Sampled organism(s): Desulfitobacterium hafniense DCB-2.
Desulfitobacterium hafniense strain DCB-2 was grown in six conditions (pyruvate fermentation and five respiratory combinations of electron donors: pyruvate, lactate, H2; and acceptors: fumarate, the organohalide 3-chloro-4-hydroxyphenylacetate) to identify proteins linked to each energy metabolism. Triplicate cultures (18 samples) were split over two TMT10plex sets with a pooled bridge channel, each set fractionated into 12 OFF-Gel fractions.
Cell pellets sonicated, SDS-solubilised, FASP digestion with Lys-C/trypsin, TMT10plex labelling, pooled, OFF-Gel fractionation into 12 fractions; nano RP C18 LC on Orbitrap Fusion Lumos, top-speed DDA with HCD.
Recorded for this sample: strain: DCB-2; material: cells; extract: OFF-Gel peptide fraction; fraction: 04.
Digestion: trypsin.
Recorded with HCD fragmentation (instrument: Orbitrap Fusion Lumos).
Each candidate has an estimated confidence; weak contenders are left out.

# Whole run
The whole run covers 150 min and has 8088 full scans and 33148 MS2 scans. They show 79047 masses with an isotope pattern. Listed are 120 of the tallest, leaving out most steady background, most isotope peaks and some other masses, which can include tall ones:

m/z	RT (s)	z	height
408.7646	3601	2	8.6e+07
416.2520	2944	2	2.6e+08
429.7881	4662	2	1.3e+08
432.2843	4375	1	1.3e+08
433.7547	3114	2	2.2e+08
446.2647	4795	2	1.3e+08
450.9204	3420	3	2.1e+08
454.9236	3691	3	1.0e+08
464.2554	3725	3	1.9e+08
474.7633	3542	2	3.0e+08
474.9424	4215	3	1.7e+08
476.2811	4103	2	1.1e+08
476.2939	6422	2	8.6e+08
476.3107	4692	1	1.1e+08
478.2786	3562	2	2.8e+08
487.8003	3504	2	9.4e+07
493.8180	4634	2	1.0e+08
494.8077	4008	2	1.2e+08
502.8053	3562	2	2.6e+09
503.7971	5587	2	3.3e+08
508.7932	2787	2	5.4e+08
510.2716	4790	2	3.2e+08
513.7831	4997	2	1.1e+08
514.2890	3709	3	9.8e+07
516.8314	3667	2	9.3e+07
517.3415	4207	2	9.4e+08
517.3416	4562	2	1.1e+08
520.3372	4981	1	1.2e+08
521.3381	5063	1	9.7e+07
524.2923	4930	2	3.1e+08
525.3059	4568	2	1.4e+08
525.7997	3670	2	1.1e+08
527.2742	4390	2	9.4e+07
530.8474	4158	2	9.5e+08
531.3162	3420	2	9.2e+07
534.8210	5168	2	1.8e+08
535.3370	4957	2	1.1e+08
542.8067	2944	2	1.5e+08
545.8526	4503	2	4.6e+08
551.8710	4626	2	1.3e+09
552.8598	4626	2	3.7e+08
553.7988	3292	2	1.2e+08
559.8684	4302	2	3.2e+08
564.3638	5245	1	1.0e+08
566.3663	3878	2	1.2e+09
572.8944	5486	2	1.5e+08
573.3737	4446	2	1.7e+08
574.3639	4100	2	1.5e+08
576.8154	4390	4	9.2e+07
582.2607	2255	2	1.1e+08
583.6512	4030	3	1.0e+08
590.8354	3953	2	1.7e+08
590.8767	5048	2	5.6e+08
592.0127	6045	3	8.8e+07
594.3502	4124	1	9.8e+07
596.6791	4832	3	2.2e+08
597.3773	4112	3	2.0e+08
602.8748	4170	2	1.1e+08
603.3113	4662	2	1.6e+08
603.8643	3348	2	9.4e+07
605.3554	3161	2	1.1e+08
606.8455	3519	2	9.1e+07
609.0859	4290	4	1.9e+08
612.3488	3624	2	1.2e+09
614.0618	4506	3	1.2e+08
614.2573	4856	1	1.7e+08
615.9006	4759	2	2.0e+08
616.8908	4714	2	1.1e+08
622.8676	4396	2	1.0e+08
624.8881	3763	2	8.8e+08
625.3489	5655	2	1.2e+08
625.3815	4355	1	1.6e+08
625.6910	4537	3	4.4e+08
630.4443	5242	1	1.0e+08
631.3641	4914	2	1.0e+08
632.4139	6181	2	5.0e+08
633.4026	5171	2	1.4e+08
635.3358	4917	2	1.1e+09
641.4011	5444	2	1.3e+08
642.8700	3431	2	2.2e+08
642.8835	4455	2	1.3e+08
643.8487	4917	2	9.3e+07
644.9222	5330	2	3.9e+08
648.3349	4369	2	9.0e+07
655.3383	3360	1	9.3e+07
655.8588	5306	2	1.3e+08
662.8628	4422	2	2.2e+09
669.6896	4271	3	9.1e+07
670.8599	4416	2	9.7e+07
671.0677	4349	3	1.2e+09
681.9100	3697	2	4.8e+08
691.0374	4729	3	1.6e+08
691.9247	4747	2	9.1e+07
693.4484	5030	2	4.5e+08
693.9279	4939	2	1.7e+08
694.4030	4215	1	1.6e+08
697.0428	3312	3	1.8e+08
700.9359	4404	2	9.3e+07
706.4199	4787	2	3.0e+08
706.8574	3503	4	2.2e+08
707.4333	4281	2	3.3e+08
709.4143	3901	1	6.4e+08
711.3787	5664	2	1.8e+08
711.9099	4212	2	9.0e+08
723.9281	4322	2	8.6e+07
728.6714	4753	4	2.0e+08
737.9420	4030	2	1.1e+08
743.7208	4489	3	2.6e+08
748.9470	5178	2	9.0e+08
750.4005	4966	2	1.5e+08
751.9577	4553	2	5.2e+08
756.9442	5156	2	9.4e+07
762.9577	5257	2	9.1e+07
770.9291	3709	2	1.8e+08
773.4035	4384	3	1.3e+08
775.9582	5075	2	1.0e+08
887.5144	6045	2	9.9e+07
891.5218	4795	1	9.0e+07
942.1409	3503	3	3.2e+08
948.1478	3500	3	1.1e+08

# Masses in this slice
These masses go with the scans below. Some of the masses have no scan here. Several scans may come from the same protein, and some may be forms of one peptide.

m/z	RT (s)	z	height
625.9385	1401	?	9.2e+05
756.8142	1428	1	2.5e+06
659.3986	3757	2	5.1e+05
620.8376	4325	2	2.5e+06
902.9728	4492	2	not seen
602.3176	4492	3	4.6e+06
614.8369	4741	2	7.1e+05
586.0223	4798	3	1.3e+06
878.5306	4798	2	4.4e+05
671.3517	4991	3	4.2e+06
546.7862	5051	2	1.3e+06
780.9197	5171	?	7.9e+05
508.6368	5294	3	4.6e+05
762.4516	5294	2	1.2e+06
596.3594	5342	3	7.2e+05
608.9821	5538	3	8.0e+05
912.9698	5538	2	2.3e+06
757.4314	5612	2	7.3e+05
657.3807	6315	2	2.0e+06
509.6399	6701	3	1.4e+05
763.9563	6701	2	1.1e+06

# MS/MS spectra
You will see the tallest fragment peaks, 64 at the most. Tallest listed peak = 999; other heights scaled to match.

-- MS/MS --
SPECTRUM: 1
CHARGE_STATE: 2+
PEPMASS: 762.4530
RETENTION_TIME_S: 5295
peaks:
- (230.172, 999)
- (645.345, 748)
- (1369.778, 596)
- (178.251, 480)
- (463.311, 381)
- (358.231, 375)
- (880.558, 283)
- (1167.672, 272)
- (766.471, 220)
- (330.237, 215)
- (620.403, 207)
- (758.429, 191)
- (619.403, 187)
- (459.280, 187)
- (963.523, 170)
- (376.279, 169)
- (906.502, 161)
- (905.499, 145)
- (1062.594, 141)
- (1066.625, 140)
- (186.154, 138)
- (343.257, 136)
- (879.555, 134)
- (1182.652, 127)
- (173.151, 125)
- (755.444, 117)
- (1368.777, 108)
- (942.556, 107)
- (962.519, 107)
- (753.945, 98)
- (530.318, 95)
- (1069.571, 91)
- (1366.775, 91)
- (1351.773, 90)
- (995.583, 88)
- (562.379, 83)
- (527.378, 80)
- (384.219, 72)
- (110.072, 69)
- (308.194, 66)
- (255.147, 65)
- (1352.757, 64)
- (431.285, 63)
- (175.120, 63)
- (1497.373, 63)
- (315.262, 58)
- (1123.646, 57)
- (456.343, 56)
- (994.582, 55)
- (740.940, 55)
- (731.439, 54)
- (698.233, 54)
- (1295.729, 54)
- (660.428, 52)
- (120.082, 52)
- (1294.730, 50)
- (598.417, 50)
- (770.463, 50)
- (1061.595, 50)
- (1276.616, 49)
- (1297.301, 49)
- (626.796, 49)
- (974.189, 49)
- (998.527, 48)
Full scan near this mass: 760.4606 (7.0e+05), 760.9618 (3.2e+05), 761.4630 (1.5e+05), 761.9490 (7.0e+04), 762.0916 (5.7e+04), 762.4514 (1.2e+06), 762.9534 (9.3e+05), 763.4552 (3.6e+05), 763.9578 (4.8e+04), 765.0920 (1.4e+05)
Plausible peptides: {"(tmt)-QTADIFGVSK(tmt)": "99%"}
Protein: Sporulation transcriptional regulator SpoIIID (Dhaf_4764, B8FZ07)
Labelled peaks:
230.172 cleaved tag
645.345 b4+
463.311 y2+
358.231 b1+
766.471 y5+
330.237 a1+
758.429 b5+
619.403 y4+
459.280 b2+
376.279 y1+
906.502 b6+ M+1
905.499 b6+
879.555 y6+
962.519 b7+
530.318 b3+
562.379 y3+
431.285 a2+
994.582 y7+
120.082 imm F
1061.595 b8+

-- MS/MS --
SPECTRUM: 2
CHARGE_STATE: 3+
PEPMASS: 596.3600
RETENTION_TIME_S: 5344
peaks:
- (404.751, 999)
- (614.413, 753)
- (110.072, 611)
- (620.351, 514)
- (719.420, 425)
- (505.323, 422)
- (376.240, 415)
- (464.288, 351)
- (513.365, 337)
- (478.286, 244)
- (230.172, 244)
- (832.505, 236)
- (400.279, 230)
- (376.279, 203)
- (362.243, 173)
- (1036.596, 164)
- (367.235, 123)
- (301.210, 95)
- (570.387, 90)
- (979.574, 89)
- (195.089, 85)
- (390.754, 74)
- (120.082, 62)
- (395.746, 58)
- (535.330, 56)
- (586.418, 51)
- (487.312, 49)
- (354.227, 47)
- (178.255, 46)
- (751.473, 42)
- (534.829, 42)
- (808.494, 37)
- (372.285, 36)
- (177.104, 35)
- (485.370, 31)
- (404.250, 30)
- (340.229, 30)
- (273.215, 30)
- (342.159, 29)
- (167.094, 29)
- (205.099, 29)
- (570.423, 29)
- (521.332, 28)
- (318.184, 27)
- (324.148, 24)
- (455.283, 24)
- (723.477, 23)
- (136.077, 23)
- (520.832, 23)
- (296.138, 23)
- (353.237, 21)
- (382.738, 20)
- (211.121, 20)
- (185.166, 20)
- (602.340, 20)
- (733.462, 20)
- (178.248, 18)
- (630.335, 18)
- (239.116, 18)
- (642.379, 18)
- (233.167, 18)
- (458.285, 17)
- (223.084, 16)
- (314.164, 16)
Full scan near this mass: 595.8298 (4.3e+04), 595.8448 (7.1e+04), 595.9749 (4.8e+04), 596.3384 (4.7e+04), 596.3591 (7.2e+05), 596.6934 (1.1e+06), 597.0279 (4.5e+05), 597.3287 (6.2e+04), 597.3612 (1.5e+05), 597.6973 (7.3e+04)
Plausible peptides: {"(tmt)-AVLTHGFLVDEK(tmt)": "99%"}
Protein: Isoleucine--tRNA ligase (ileS, B8FT35)
Labelled peaks:
404.751 b6++
614.413 b4+
110.072 imm H
620.351 y3+
719.420 y4+
505.323 y2+
376.240 b5++
513.365 b3+
478.286 b7++
230.172 cleaved tag
832.505 y5+
400.279 b2+
376.279 y1+
1036.596 y7+
367.235 b5-H2O++
301.210 b1+
979.574 y6+
195.089 int HG
120.082 imm F
395.746 b6-H2O++
586.418 a4+
487.312 y2-H2O+
751.473 b5+
534.829 b8++
808.494 b6+
372.285 a2+
177.104 int GF-CO
485.370 a3+
273.215 a1+
342.159 int HGF
167.094 int HG-CO
205.099 int GF
318.184 int GFL
723.477 a5+
296.138 int THG
211.121 int TH-CO
602.340 y3-H2O+
733.462 b5-H2O+
239.116 int TH

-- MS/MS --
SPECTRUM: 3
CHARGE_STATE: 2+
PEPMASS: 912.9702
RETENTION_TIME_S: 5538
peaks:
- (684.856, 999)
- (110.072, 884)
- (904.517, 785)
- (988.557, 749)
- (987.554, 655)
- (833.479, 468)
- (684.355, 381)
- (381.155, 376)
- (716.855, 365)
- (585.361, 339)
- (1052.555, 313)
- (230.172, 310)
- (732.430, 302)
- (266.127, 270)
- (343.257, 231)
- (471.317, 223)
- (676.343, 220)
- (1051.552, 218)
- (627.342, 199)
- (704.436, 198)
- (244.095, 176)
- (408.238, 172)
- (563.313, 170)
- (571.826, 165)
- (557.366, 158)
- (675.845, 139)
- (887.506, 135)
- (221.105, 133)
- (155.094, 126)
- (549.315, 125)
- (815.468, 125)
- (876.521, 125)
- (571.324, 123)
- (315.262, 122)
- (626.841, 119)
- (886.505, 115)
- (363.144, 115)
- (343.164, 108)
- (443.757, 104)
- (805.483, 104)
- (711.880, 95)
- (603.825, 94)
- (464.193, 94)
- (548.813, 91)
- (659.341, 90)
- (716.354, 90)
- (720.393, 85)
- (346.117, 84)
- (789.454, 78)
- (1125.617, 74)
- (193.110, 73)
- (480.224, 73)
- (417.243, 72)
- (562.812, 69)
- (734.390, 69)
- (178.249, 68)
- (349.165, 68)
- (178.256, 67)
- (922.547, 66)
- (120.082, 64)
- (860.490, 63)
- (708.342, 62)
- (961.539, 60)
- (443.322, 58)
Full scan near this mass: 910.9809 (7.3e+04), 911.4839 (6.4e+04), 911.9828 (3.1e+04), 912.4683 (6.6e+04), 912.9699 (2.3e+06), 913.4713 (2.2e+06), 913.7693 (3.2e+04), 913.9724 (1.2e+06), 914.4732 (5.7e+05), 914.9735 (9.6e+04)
Plausible peptides: {"(tmt)-LQNFTAM(ox)HQDVLY": "99%"}
Protein: 2-succinyl-5-enolpyruvyl-6-hydroxy-3-cyclohexene-1-carboxylate synthase (menD, B8FTY8)
Labelled peaks:
110.072 imm H
904.517 b6+
988.557 b7-CH4SO+ M+1
987.554 b7-CH4SO+
833.479 b5+
381.155 int HQD
585.361 b3+
230.172 cleaved tag
732.430 b4+
343.257 b1+
471.317 b2+
1051.552 b7+
704.436 a4+
557.366 a3+
815.468 b5-H2O+
876.521 a6+
315.262 a1+
886.505 b6-H2O+
343.164 int QDV
805.483 a5+
716.354 b10++
480.224 int HQDV
120.082 imm F
443.322 a2+

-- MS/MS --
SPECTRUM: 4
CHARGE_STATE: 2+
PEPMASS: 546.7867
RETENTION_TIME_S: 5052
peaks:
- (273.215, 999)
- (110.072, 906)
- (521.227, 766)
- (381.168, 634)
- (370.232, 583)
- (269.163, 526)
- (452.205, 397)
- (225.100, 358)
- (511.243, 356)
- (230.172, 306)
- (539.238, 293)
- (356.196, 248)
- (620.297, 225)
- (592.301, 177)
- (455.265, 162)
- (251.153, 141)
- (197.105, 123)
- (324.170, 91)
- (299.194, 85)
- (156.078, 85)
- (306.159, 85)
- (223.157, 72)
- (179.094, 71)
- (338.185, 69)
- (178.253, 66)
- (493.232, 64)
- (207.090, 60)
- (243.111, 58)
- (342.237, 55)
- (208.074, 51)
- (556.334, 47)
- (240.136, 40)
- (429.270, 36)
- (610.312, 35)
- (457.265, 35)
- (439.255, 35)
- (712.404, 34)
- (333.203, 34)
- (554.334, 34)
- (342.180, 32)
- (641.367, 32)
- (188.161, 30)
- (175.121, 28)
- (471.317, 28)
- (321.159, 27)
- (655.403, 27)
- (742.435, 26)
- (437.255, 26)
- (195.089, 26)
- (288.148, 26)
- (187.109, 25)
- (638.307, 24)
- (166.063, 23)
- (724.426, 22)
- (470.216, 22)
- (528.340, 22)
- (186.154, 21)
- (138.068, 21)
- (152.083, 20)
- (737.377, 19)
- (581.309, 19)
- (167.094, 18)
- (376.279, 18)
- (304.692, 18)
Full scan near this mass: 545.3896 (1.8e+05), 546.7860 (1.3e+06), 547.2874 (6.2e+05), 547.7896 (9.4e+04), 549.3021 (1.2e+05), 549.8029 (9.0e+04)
Plausible peptides: {"(tmt)-C(triox)ASVVSHL": "90%"}
Protein: Isoleucine--tRNA ligase (ileS, B8FT35)
Labelled peaks:
110.072 imm H
521.227 b3-H2O+
381.168 b1+
269.163 y2+
452.205 b2+
225.100 int SH
511.243 a3+
230.172 cleaved tag
539.238 b3+
356.196 y3+
620.297 b4-H2O+
455.265 y4+
251.153 y2-H2O+
197.105 int SH-CO
324.170 int VSH
306.159 int VSH-H2O
338.185 y3-H2O+
207.090 int SH-H2O
610.312 a4+
712.404 y7+
554.334 y5+
641.367 y6+
437.255 y4-H2O+
187.109 int SV
638.307 b4+
737.377 b5+

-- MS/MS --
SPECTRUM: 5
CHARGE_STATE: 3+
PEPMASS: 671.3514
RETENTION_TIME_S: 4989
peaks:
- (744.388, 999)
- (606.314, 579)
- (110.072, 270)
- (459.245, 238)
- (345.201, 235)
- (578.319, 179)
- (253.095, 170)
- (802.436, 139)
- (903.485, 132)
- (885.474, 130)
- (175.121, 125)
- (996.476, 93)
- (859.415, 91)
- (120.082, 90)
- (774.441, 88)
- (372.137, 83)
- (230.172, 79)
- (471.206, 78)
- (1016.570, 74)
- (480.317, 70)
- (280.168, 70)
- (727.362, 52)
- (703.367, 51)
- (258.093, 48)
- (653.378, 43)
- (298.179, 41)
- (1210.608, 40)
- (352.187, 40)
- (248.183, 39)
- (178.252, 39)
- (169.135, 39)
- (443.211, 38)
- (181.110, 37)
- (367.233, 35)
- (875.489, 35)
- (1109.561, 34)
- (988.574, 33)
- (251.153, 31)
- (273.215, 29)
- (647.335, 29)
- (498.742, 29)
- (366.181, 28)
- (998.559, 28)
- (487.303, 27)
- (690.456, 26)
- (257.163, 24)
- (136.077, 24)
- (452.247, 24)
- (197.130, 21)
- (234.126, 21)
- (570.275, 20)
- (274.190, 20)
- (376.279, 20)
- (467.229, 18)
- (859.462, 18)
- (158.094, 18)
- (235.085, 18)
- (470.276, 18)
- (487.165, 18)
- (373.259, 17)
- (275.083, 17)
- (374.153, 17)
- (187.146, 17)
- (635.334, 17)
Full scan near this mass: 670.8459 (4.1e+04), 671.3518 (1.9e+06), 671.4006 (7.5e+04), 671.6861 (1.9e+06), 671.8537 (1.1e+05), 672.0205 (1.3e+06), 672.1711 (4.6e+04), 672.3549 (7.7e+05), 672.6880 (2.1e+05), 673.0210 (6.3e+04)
Plausible peptides: {"(tmt)-N(deam)NFPVTLHDPC(cam)NVVR": "98%"}
Protein: 4Fe-4S ferredoxin (Dhaf_0249, B8G0P8)
Labelled peaks:
744.388 y6+
606.314 b3+
110.072 imm H
459.245 b2+
345.201 b1+
578.319 a3+
253.095 int HD
802.436 b5+
903.485 b6+
885.474 b6-H2O+
175.121 y1+
996.476 y8+
859.415 y7+
120.082 imm F
774.441 a5+
372.137 int PC(cam)N
230.172 cleaved tag
471.206 int PC(cam)NV
1016.570 b7+
280.168 int PVT-H2O
727.362 y6-NH3+
703.367 b4+
258.093 int PC(cam)
298.179 int PVT
1210.608 y10+
169.135 int PV-CO
875.489 a6+
1109.561 y9+
988.574 a7+
251.153 int LH
647.335 y5+
498.742 y8++
366.181 int LHD
998.559 b7-H2O+
487.303 y4+
257.163 y2-NH3+
197.130 int PV
570.275 int PC(cam)NVV
274.190 y2+
467.229 int TLHD
158.094 y1-NH3+
470.276 y4-NH3+
487.165 int DPC(cam)N
373.259 y3+
275.083 int C(cam)N
374.153 int C(cam)NV

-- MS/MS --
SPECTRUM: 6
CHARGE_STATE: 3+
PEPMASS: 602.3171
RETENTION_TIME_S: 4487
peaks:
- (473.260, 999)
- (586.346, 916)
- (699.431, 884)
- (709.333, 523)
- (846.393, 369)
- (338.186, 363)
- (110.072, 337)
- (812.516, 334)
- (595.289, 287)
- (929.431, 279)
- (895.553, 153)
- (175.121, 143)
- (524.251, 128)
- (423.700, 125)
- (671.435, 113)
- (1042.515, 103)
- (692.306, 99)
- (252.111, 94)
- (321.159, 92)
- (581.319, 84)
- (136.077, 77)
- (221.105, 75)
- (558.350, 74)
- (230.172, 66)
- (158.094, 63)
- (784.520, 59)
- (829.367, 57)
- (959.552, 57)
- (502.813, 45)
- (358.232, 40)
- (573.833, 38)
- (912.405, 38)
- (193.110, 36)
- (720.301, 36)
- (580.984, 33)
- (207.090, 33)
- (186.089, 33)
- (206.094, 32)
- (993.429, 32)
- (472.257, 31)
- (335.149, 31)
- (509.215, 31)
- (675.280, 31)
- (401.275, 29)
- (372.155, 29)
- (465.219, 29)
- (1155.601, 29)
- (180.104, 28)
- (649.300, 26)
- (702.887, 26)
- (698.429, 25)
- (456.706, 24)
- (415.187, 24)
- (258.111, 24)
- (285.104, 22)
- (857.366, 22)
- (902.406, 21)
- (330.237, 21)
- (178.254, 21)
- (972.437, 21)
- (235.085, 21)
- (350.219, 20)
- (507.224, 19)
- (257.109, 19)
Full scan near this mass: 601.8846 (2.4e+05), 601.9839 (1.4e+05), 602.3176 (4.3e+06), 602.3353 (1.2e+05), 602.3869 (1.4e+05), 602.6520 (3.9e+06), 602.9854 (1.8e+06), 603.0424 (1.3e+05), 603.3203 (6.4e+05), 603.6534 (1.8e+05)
Plausible peptides: {"(tmt)-GADILLM(ox)HNAGEYR": "99%"}
Protein: 4Fe-4S ferredoxin (Dhaf_0249, B8G0P8)
Labelled peaks:
473.260 b3+
586.346 b4+
699.431 b5+
709.333 y6+
846.393 y7+
338.186 y2+
110.072 imm H
812.516 b6+
595.289 y5+
929.431 y8-CH4SO+
895.553 b7-CH4SO+
175.121 y1+
524.251 y4+
423.700 y7++
671.435 a5+
1042.515 y9-CH4SO+
692.306 y6-NH3+
252.111 int HN
321.159 y2-NH3+
136.077 imm Y
558.350 a4+
230.172 cleaved tag
158.094 y1-NH3+
784.520 a6+
829.367 y7-NH3+
959.552 b7+
358.232 b2+
580.984 precursor-CH4SO+++
186.089 int NA
993.429 y8+
372.155 int NAGE
1155.601 y10-CH4SO+
415.187 y7-NH3++
258.111 int AGE
285.104 int M(ox)H
330.237 a2+
507.224 y4-NH3+
257.109 int M(ox)H-CO

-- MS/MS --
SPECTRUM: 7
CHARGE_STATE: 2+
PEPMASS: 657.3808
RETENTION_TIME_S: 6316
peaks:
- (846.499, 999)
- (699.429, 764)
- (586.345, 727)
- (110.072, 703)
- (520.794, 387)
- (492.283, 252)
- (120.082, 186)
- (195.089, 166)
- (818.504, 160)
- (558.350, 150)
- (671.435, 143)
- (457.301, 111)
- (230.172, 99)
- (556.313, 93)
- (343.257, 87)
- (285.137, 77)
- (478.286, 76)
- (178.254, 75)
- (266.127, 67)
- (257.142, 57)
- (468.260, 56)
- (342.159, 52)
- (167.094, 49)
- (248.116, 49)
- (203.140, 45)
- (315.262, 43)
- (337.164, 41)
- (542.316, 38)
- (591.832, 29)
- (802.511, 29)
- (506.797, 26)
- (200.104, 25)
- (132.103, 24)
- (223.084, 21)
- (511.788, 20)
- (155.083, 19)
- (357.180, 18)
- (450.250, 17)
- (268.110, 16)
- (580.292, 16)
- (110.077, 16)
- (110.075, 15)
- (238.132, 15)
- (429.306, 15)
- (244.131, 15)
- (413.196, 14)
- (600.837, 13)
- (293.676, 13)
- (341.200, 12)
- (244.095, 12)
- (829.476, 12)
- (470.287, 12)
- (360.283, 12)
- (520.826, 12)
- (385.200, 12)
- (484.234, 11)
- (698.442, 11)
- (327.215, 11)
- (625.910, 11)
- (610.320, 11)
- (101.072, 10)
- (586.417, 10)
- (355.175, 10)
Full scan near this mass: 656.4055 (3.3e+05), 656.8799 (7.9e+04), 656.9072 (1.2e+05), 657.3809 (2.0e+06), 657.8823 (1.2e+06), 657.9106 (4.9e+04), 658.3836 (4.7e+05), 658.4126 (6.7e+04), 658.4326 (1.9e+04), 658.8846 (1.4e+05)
Plausible peptides: {"(tmt)-LNEIFHGAAL": "99%"}
Protein: ATP synthase subunit a (atpB, B8FZ40)
Labelled peaks:
846.499 b5+
699.429 b4+
586.345 b3+
110.072 imm H
520.794 b7++
492.283 b6++
120.082 imm F
195.089 int HG
818.504 a5+
558.350 a3+
671.435 a4+
457.301 b2+
230.172 cleaved tag
556.313 b8++
343.257 b1+
285.137 int FH
266.127 int HGA
257.142 int FH-CO
468.260 y5+
342.159 int FHG
167.094 int HG-CO
203.140 y2+
315.262 a1+
337.164 int HGAA
591.832 b9++
200.104 int GAA
132.103 y1+
511.788 b7-H2O++
357.180 int NEI
429.306 a2+
413.196 int FHGA
244.095 int NE
829.476 b5-NH3+

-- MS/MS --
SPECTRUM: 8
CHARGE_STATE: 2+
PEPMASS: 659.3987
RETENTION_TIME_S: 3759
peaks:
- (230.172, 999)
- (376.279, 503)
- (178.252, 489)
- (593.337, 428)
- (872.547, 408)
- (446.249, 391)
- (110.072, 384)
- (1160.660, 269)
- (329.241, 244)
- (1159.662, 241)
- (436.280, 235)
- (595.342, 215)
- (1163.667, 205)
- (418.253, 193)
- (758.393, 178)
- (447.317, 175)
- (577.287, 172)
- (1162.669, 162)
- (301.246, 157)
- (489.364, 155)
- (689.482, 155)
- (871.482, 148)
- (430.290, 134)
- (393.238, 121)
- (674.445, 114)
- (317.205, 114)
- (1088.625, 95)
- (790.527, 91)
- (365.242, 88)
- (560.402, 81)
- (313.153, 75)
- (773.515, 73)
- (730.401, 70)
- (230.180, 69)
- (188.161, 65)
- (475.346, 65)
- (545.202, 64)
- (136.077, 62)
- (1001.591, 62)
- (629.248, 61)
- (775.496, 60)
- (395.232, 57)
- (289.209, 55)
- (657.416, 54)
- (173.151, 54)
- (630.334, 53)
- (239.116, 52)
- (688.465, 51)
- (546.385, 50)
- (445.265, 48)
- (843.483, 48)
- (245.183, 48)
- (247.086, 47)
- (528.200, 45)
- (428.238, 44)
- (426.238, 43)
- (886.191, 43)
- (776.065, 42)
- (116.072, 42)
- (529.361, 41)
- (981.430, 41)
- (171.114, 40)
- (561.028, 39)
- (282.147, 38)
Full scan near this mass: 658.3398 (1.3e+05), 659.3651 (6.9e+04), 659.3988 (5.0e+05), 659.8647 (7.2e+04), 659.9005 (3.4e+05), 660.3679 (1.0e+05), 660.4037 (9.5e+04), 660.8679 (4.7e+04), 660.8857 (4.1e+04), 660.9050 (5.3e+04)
Plausible peptides: {"(tmt)-SEPSQLAK(tmt)": "99%"}
Protein: LiaI-LiaF-like transmembrane region domain-containing protein (Dhaf_1234, B8G176)
Labelled peaks:
230.172 cleaved tag
376.279 y1+
872.547 y6+
446.249 b2+
418.253 a2+
758.393 b5+
447.317 y2+
871.482 b6+
430.290 y2-NH3+
317.205 b1+
560.402 y3+
313.153 int PSQ
730.401 a5+
1001.591 y7+
775.496 y5+
289.209 a1+
630.334 b4+
688.465 y4+
843.483 a6+
428.238 b2-H2O+
426.238 int PSQL

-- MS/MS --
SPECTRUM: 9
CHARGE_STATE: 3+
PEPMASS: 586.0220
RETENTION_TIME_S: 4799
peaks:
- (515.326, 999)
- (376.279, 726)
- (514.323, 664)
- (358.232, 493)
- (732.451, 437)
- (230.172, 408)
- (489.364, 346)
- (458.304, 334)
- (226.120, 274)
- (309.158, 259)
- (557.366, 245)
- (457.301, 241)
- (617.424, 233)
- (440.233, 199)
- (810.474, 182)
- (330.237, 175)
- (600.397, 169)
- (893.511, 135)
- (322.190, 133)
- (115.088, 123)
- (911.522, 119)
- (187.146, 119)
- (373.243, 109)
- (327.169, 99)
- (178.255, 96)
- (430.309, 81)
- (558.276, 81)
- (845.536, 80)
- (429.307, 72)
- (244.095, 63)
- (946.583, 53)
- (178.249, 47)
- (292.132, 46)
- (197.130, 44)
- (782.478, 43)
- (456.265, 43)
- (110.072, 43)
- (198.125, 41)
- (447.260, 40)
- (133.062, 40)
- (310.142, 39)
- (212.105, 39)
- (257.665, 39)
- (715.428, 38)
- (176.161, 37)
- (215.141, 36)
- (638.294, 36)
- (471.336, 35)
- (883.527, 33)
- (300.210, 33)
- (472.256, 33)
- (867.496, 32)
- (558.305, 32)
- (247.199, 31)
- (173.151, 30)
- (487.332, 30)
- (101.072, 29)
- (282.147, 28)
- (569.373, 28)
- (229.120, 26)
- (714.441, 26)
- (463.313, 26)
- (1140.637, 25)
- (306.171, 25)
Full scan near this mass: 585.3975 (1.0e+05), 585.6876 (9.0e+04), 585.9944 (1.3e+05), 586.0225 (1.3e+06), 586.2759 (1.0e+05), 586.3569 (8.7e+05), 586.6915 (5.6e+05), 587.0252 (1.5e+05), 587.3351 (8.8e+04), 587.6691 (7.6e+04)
Plausible peptides: {"(tmt)-QVGAPQTIDQIK(tmt)": "99%"}
Protein: 2-succinyl-5-enolpyruvyl-6-hydroxy-3-cyclohexene-1-carboxylate synthase (menD, B8FTY8)
Labelled peaks:
376.279 y1+
514.323 b3+
358.232 b1+
732.451 y4+
230.172 cleaved tag
489.364 y2+
226.120 int PQ
309.158 int PQT-H2O
457.301 b2+
617.424 y3+
810.474 b6+
330.237 a1+
600.397 y3-NH3+
893.511 b7-H2O+
911.522 b7+
187.146 int TI-CO
327.169 int PQT
845.536 y5+
429.307 a2+
244.095 int DQ
946.583 y6+
197.130 int TI-H2O
782.478 a6+
198.125 int PQ-CO
715.428 y4-NH3+
215.141 int TI
883.527 a7+
101.072 imm Q
229.120 int ID
714.441 y4-H2O+

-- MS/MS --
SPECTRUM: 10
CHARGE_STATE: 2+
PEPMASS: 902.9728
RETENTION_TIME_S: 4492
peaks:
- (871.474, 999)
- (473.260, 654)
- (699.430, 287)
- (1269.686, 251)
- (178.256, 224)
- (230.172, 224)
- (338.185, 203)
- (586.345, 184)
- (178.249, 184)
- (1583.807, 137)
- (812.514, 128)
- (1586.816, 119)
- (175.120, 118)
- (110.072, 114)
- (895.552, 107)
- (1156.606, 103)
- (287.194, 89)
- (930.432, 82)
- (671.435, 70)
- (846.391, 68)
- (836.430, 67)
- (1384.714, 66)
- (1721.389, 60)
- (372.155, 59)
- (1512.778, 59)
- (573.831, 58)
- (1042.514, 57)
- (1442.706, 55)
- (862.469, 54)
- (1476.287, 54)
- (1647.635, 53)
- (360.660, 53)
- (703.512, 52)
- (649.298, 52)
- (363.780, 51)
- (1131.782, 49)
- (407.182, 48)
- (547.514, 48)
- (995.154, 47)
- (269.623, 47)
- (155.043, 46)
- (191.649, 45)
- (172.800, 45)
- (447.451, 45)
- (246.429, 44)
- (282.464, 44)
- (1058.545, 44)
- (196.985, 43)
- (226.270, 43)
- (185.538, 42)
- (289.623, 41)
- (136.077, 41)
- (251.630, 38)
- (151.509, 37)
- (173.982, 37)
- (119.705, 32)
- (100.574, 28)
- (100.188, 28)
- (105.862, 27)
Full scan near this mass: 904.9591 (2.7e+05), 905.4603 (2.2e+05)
The same neutral mass as scan 6, in a different charge state and at about the same time. Recurring here: that scan's b3+, b4+, b5+, b6+, y1+, y2+ and y7+.
Plausible peptides: {"(tmt)-GADILLM(ox)HNAGEYR": "99%"}
Protein: 4Fe-4S ferredoxin (Dhaf_0249, B8G0P8)
Labelled peaks:
473.260 b3+
699.430 b5+
230.172 cleaved tag
338.185 y2+
586.345 b4+
812.514 b6+
175.120 y1+
110.072 imm H
895.552 b7-CH4SO+
287.194 b1+
671.435 a5+
846.391 y7+
372.155 int NAGE
1042.514 y9-CH4SO+
136.077 imm Y

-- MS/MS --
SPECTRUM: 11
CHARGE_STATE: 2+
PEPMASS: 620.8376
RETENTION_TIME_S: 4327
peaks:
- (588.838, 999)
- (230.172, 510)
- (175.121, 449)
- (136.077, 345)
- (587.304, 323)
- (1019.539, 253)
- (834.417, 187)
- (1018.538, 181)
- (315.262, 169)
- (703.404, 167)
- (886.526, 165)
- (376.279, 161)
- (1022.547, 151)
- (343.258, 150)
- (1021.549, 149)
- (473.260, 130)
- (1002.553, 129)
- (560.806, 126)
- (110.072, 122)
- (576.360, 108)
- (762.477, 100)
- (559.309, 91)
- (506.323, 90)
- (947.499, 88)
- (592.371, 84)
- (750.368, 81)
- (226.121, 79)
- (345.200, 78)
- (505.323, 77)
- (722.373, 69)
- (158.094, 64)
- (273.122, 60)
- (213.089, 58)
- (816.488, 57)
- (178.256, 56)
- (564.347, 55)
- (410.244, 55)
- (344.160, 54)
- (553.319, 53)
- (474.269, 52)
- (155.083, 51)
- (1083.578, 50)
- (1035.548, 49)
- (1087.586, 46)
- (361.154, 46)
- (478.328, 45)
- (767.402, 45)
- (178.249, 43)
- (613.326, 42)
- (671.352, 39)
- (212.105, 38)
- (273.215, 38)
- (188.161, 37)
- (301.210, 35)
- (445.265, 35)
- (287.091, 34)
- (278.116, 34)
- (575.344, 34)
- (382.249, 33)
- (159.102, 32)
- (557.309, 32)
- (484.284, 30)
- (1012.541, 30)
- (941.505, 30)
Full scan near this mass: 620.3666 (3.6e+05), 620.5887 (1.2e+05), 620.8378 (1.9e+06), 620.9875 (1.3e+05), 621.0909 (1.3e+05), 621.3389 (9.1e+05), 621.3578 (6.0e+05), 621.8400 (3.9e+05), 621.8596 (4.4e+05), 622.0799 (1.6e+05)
Plausible peptides: {"(tmt)-IYNM(ox)IADR": "60%"}
Protein: Isoleucine--tRNA ligase (ileS, B8FT35), if the peptide is right
Labelled peaks:
588.838 precursor-CH4SO++
230.172 cleaved tag
175.121 y1+
136.077 imm Y
834.417 y7-CH4SO+
315.262 a1+
703.404 b4-CH4SO+
343.258 b1+
1002.553 b7-CH4SO+
506.323 b2+
592.371 a3+
158.094 y1-NH3+
273.122 y2-NH3+
816.488 b5-CH4SO+
344.160 y3-NH3+
474.269 y4+
478.328 a2+
767.402 b4+
671.352 y6-CH4SO+
557.309 y5-CH4SO+

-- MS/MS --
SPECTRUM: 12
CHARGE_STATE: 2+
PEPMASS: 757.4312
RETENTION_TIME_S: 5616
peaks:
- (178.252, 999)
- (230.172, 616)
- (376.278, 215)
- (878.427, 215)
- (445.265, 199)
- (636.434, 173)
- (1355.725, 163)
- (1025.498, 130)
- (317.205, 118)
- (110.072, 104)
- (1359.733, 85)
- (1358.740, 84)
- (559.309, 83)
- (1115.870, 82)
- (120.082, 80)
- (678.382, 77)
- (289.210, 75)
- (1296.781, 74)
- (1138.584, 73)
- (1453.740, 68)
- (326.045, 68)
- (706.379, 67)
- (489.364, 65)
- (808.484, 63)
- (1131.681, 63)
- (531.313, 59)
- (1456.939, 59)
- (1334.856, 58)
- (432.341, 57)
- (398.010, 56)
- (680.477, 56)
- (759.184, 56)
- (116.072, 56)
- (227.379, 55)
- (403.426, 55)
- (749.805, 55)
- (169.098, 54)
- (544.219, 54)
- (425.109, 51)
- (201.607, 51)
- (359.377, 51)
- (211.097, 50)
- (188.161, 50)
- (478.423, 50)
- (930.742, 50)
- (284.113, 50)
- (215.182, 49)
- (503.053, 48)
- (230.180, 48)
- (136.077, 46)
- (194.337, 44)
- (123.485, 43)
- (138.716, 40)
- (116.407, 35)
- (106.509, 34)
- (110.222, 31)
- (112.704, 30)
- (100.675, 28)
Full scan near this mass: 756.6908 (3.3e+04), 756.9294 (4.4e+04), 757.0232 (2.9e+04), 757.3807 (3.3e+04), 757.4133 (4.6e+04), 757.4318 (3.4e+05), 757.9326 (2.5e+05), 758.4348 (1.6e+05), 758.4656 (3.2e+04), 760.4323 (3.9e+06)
Plausible peptides: {"(tmt)-SQNFGDFLK(tmt)": "99%"}
Protein: 4Fe-4S ferredoxin (Dhaf_0249, B8G0P8)
Labelled peaks:
230.172 cleaved tag
376.278 y1+
878.427 b6+
445.265 b2+
636.434 y3+
1025.498 b7+
317.205 b1+
559.309 b3+
120.082 imm F
678.382 a4+
289.210 a1+
1138.584 b8+
706.379 b4+
489.364 y2+
808.484 y5+
531.313 a3+

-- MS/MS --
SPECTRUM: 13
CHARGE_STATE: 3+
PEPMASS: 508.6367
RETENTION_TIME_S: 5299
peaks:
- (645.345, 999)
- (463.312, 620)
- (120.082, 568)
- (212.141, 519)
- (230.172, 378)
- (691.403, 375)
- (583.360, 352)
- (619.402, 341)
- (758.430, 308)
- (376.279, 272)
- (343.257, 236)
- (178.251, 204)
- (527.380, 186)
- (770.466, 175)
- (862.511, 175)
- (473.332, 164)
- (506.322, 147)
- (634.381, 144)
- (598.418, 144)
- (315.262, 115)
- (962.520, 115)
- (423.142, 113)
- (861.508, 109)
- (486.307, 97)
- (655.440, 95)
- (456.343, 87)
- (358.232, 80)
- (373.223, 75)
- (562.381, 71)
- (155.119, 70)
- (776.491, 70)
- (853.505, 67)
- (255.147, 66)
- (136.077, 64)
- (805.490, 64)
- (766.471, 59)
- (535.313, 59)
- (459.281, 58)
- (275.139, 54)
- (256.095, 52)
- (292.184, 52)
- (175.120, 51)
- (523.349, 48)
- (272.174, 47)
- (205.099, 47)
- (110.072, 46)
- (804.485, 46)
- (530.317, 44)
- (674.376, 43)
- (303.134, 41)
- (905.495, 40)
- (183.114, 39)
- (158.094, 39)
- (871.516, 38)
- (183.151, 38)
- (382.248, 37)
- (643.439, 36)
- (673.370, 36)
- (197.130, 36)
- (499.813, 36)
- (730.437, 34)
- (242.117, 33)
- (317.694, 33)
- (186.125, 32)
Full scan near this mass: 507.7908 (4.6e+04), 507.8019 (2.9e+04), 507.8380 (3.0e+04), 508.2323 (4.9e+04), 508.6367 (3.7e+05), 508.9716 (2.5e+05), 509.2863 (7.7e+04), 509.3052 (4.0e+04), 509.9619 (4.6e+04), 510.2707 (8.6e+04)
Same neutral mass as scan 1, at another charge and at about the same time. The peaks in common include that scan's b5+, b6+, b7+, y1+, y2+, y3+, y4+ and y5+.
Plausible peptides: {"(tmt)-QTADIFGVSK(tmt)": "99%"}
Protein: Sporulation transcriptional regulator SpoIIID (Dhaf_4764, B8FZ07)
Labelled peaks:
645.345 b4+
463.312 y2+
120.082 imm F
230.172 cleaved tag
619.402 y4+
758.430 b5+
376.279 y1+
962.520 b7+
358.232 b1+
562.381 y3+
766.471 y5+
459.281 b2+
205.099 int FG
530.317 b3+
905.495 b6+
730.437 a5+

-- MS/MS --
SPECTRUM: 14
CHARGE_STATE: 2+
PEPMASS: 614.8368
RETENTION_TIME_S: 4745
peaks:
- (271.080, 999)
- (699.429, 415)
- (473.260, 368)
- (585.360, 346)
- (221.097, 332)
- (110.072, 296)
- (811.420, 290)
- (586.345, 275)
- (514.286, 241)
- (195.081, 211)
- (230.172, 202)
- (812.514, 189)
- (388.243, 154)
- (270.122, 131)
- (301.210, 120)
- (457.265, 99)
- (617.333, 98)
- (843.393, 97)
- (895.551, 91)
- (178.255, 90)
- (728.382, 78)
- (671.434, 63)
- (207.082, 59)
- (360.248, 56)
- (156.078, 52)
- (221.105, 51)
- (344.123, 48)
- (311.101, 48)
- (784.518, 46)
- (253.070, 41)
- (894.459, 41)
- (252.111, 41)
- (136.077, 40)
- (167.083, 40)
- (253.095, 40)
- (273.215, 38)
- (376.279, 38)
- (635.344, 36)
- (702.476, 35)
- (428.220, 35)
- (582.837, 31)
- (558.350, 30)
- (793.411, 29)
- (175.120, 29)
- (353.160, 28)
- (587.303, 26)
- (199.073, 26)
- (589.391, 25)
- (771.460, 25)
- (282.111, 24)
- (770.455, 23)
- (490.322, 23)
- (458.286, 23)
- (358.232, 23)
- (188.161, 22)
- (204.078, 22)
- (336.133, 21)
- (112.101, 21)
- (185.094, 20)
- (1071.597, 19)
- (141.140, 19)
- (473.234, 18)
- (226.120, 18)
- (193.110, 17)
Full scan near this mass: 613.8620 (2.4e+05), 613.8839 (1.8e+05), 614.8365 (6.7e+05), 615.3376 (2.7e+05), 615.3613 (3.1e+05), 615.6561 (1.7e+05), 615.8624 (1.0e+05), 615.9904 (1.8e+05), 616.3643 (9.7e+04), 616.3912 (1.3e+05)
Against scan 6, the neutral mass is about 576.27 Da lighter. Recurring here: scan 6's b2+, b3+, b4+, b5+ and b6+. Moved by the same mass: that scan's y7+ to 270.122 (y2+ here).
Plausible peptides: {"(tmt)-GADILLM(ox)HN": "99%"}
Protein: 4Fe-4S ferredoxin (Dhaf_0249, B8G0P8)
Labelled peaks:
699.429 b5+
473.260 b3+
110.072 imm H
586.345 b4+
230.172 cleaved tag
812.514 b6+
270.122 y2+
895.551 b7-CH4SO+
671.434 a5+
784.518 a6+
252.111 y2-H2O+
253.095 y2-NH3+
582.837 precursor-CH4SO++
558.350 a4+
353.160 y3-CH4SO+
358.232 b2+

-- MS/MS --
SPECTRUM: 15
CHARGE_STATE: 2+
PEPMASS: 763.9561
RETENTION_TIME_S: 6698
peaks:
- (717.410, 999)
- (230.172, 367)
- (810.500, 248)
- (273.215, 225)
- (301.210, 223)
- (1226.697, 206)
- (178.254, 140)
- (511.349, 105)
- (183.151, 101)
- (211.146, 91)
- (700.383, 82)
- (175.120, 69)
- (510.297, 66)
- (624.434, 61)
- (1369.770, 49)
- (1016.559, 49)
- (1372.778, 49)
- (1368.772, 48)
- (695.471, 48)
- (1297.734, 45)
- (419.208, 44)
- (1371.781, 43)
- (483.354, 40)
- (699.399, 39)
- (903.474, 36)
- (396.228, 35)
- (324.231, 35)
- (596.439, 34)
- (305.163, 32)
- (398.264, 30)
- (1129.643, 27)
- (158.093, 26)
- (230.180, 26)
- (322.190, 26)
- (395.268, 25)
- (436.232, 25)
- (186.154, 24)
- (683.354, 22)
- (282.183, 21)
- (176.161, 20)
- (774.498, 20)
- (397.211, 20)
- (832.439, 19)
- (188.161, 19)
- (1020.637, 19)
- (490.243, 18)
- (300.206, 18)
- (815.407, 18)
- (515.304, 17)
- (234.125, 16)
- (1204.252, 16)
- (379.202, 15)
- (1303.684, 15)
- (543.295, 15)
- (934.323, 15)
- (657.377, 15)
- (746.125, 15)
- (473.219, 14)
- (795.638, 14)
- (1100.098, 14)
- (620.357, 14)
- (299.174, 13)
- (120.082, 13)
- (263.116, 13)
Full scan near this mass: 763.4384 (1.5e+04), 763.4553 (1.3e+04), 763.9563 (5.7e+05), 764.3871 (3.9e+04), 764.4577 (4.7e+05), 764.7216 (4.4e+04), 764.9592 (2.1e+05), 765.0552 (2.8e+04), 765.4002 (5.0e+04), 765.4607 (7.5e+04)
Plausible peptides: {"(tmt)-APLLADPLANFR": "99%"}
Protein: 2-succinyl-5-enolpyruvyl-6-hydroxy-3-cyclohexene-1-carboxylate synthase (menD, B8FTY8)
Labelled peaks:
717.410 y6+
230.172 cleaved tag
810.500 b6+
273.215 a1+
301.210 b1+
1226.697 y11+
511.349 b3+
183.151 int PL-CO
211.146 int PL
700.383 y6-NH3+
175.120 y1+
510.297 int PLLAD
624.434 b4+
1016.559 y9+
695.471 b5+
419.208 y3-NH3+
483.354 a3+
903.474 y8+
396.228 int PLAN
324.231 int PLL
596.439 a4+
305.163 y2-NH3+
398.264 b2+
1129.643 y10+
158.093 y1-NH3+
322.190 y2+
395.268 int PLLA
436.232 y3+
282.183 int PLA
397.211 int LADP
832.439 y7+
1020.637 b8+
490.243 y4-NH3+
815.407 y7-NH3+
543.295 int PLANF
620.357 y5+
299.174 int LAN
120.082 imm F

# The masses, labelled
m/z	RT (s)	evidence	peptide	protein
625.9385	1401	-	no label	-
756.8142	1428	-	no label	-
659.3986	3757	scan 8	(tmt)-SEPSQLAK(tmt)	LiaI-LiaF-like transmembrane region domain-containing protein (B8G176)
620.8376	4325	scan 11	(tmt)-IYNM(ox)IADR (uncertain)	ileS, if the peptide is right
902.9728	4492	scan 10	(tmt)-GADILLM(ox)HNAGEYR	4Fe-4S ferredoxin (B8G0P8)
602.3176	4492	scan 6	(tmt)-GADILLM(ox)HNAGEYR	4Fe-4S ferredoxin (B8G0P8)
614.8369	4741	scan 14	(tmt)-GADILLM(ox)HN	4Fe-4S ferredoxin (B8G0P8)
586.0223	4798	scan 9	(tmt)-QVGAPQTIDQIK(tmt)	menD
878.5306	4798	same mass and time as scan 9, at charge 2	(tmt)-QVGAPQTIDQIK(tmt)	menD
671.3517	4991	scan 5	(tmt)-N(deam)NFPVTLHDPC(cam)NVVR	4Fe-4S ferredoxin (B8G0P8)
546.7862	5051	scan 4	(tmt)-C(triox)ASVVSHL	ileS
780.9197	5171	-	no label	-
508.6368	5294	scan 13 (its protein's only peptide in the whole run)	(tmt)-QTADIFGVSK(tmt)	Sporulation transcriptional regulator SpoIIID (B8FZ07) (rests on one peptide)
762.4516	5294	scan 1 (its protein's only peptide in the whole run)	(tmt)-QTADIFGVSK(tmt)	Sporulation transcriptional regulator SpoIIID (B8FZ07) (rests on one peptide)
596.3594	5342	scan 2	(tmt)-AVLTHGFLVDEK(tmt)	ileS
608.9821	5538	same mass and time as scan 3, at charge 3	(tmt)-LQNFTAM(ox)HQDVLY	menD
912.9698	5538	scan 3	(tmt)-LQNFTAM(ox)HQDVLY	menD
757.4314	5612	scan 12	(tmt)-SQNFGDFLK(tmt)	4Fe-4S ferredoxin (B8G0P8)
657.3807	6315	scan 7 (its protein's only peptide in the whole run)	(tmt)-LNEIFHGAAL	atpB (rests on one peptide)
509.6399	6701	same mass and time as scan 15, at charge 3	(tmt)-APLLADPLANFR	menD
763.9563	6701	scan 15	(tmt)-APLLADPLANFR	menD

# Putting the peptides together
- Scans 2 and 4: 2 peptides of Isoleucine--tRNA ligase (ileS, B8FT35). These scans cover residues 580-591 and 915-922 of its 922 residues. Scan 11 may belong here too.
- Scans 3, 9 and 15: 3 peptides of 2-succinyl-5-enolpyruvyl-6-hydroxy-3-cyclohexene-1-carboxylate synthase (menD, B8FTY8). These scans cover residues 106-117, 235-246 and 287-299 of its 550 residues.
- Scans 5, 6, 10, 12 and 14: 4 peptides of 4Fe-4S ferredoxin (Dhaf_0249, B8G0P8). These scans cover residues 265-278, 391-405 and 448-456 of its 537 residues.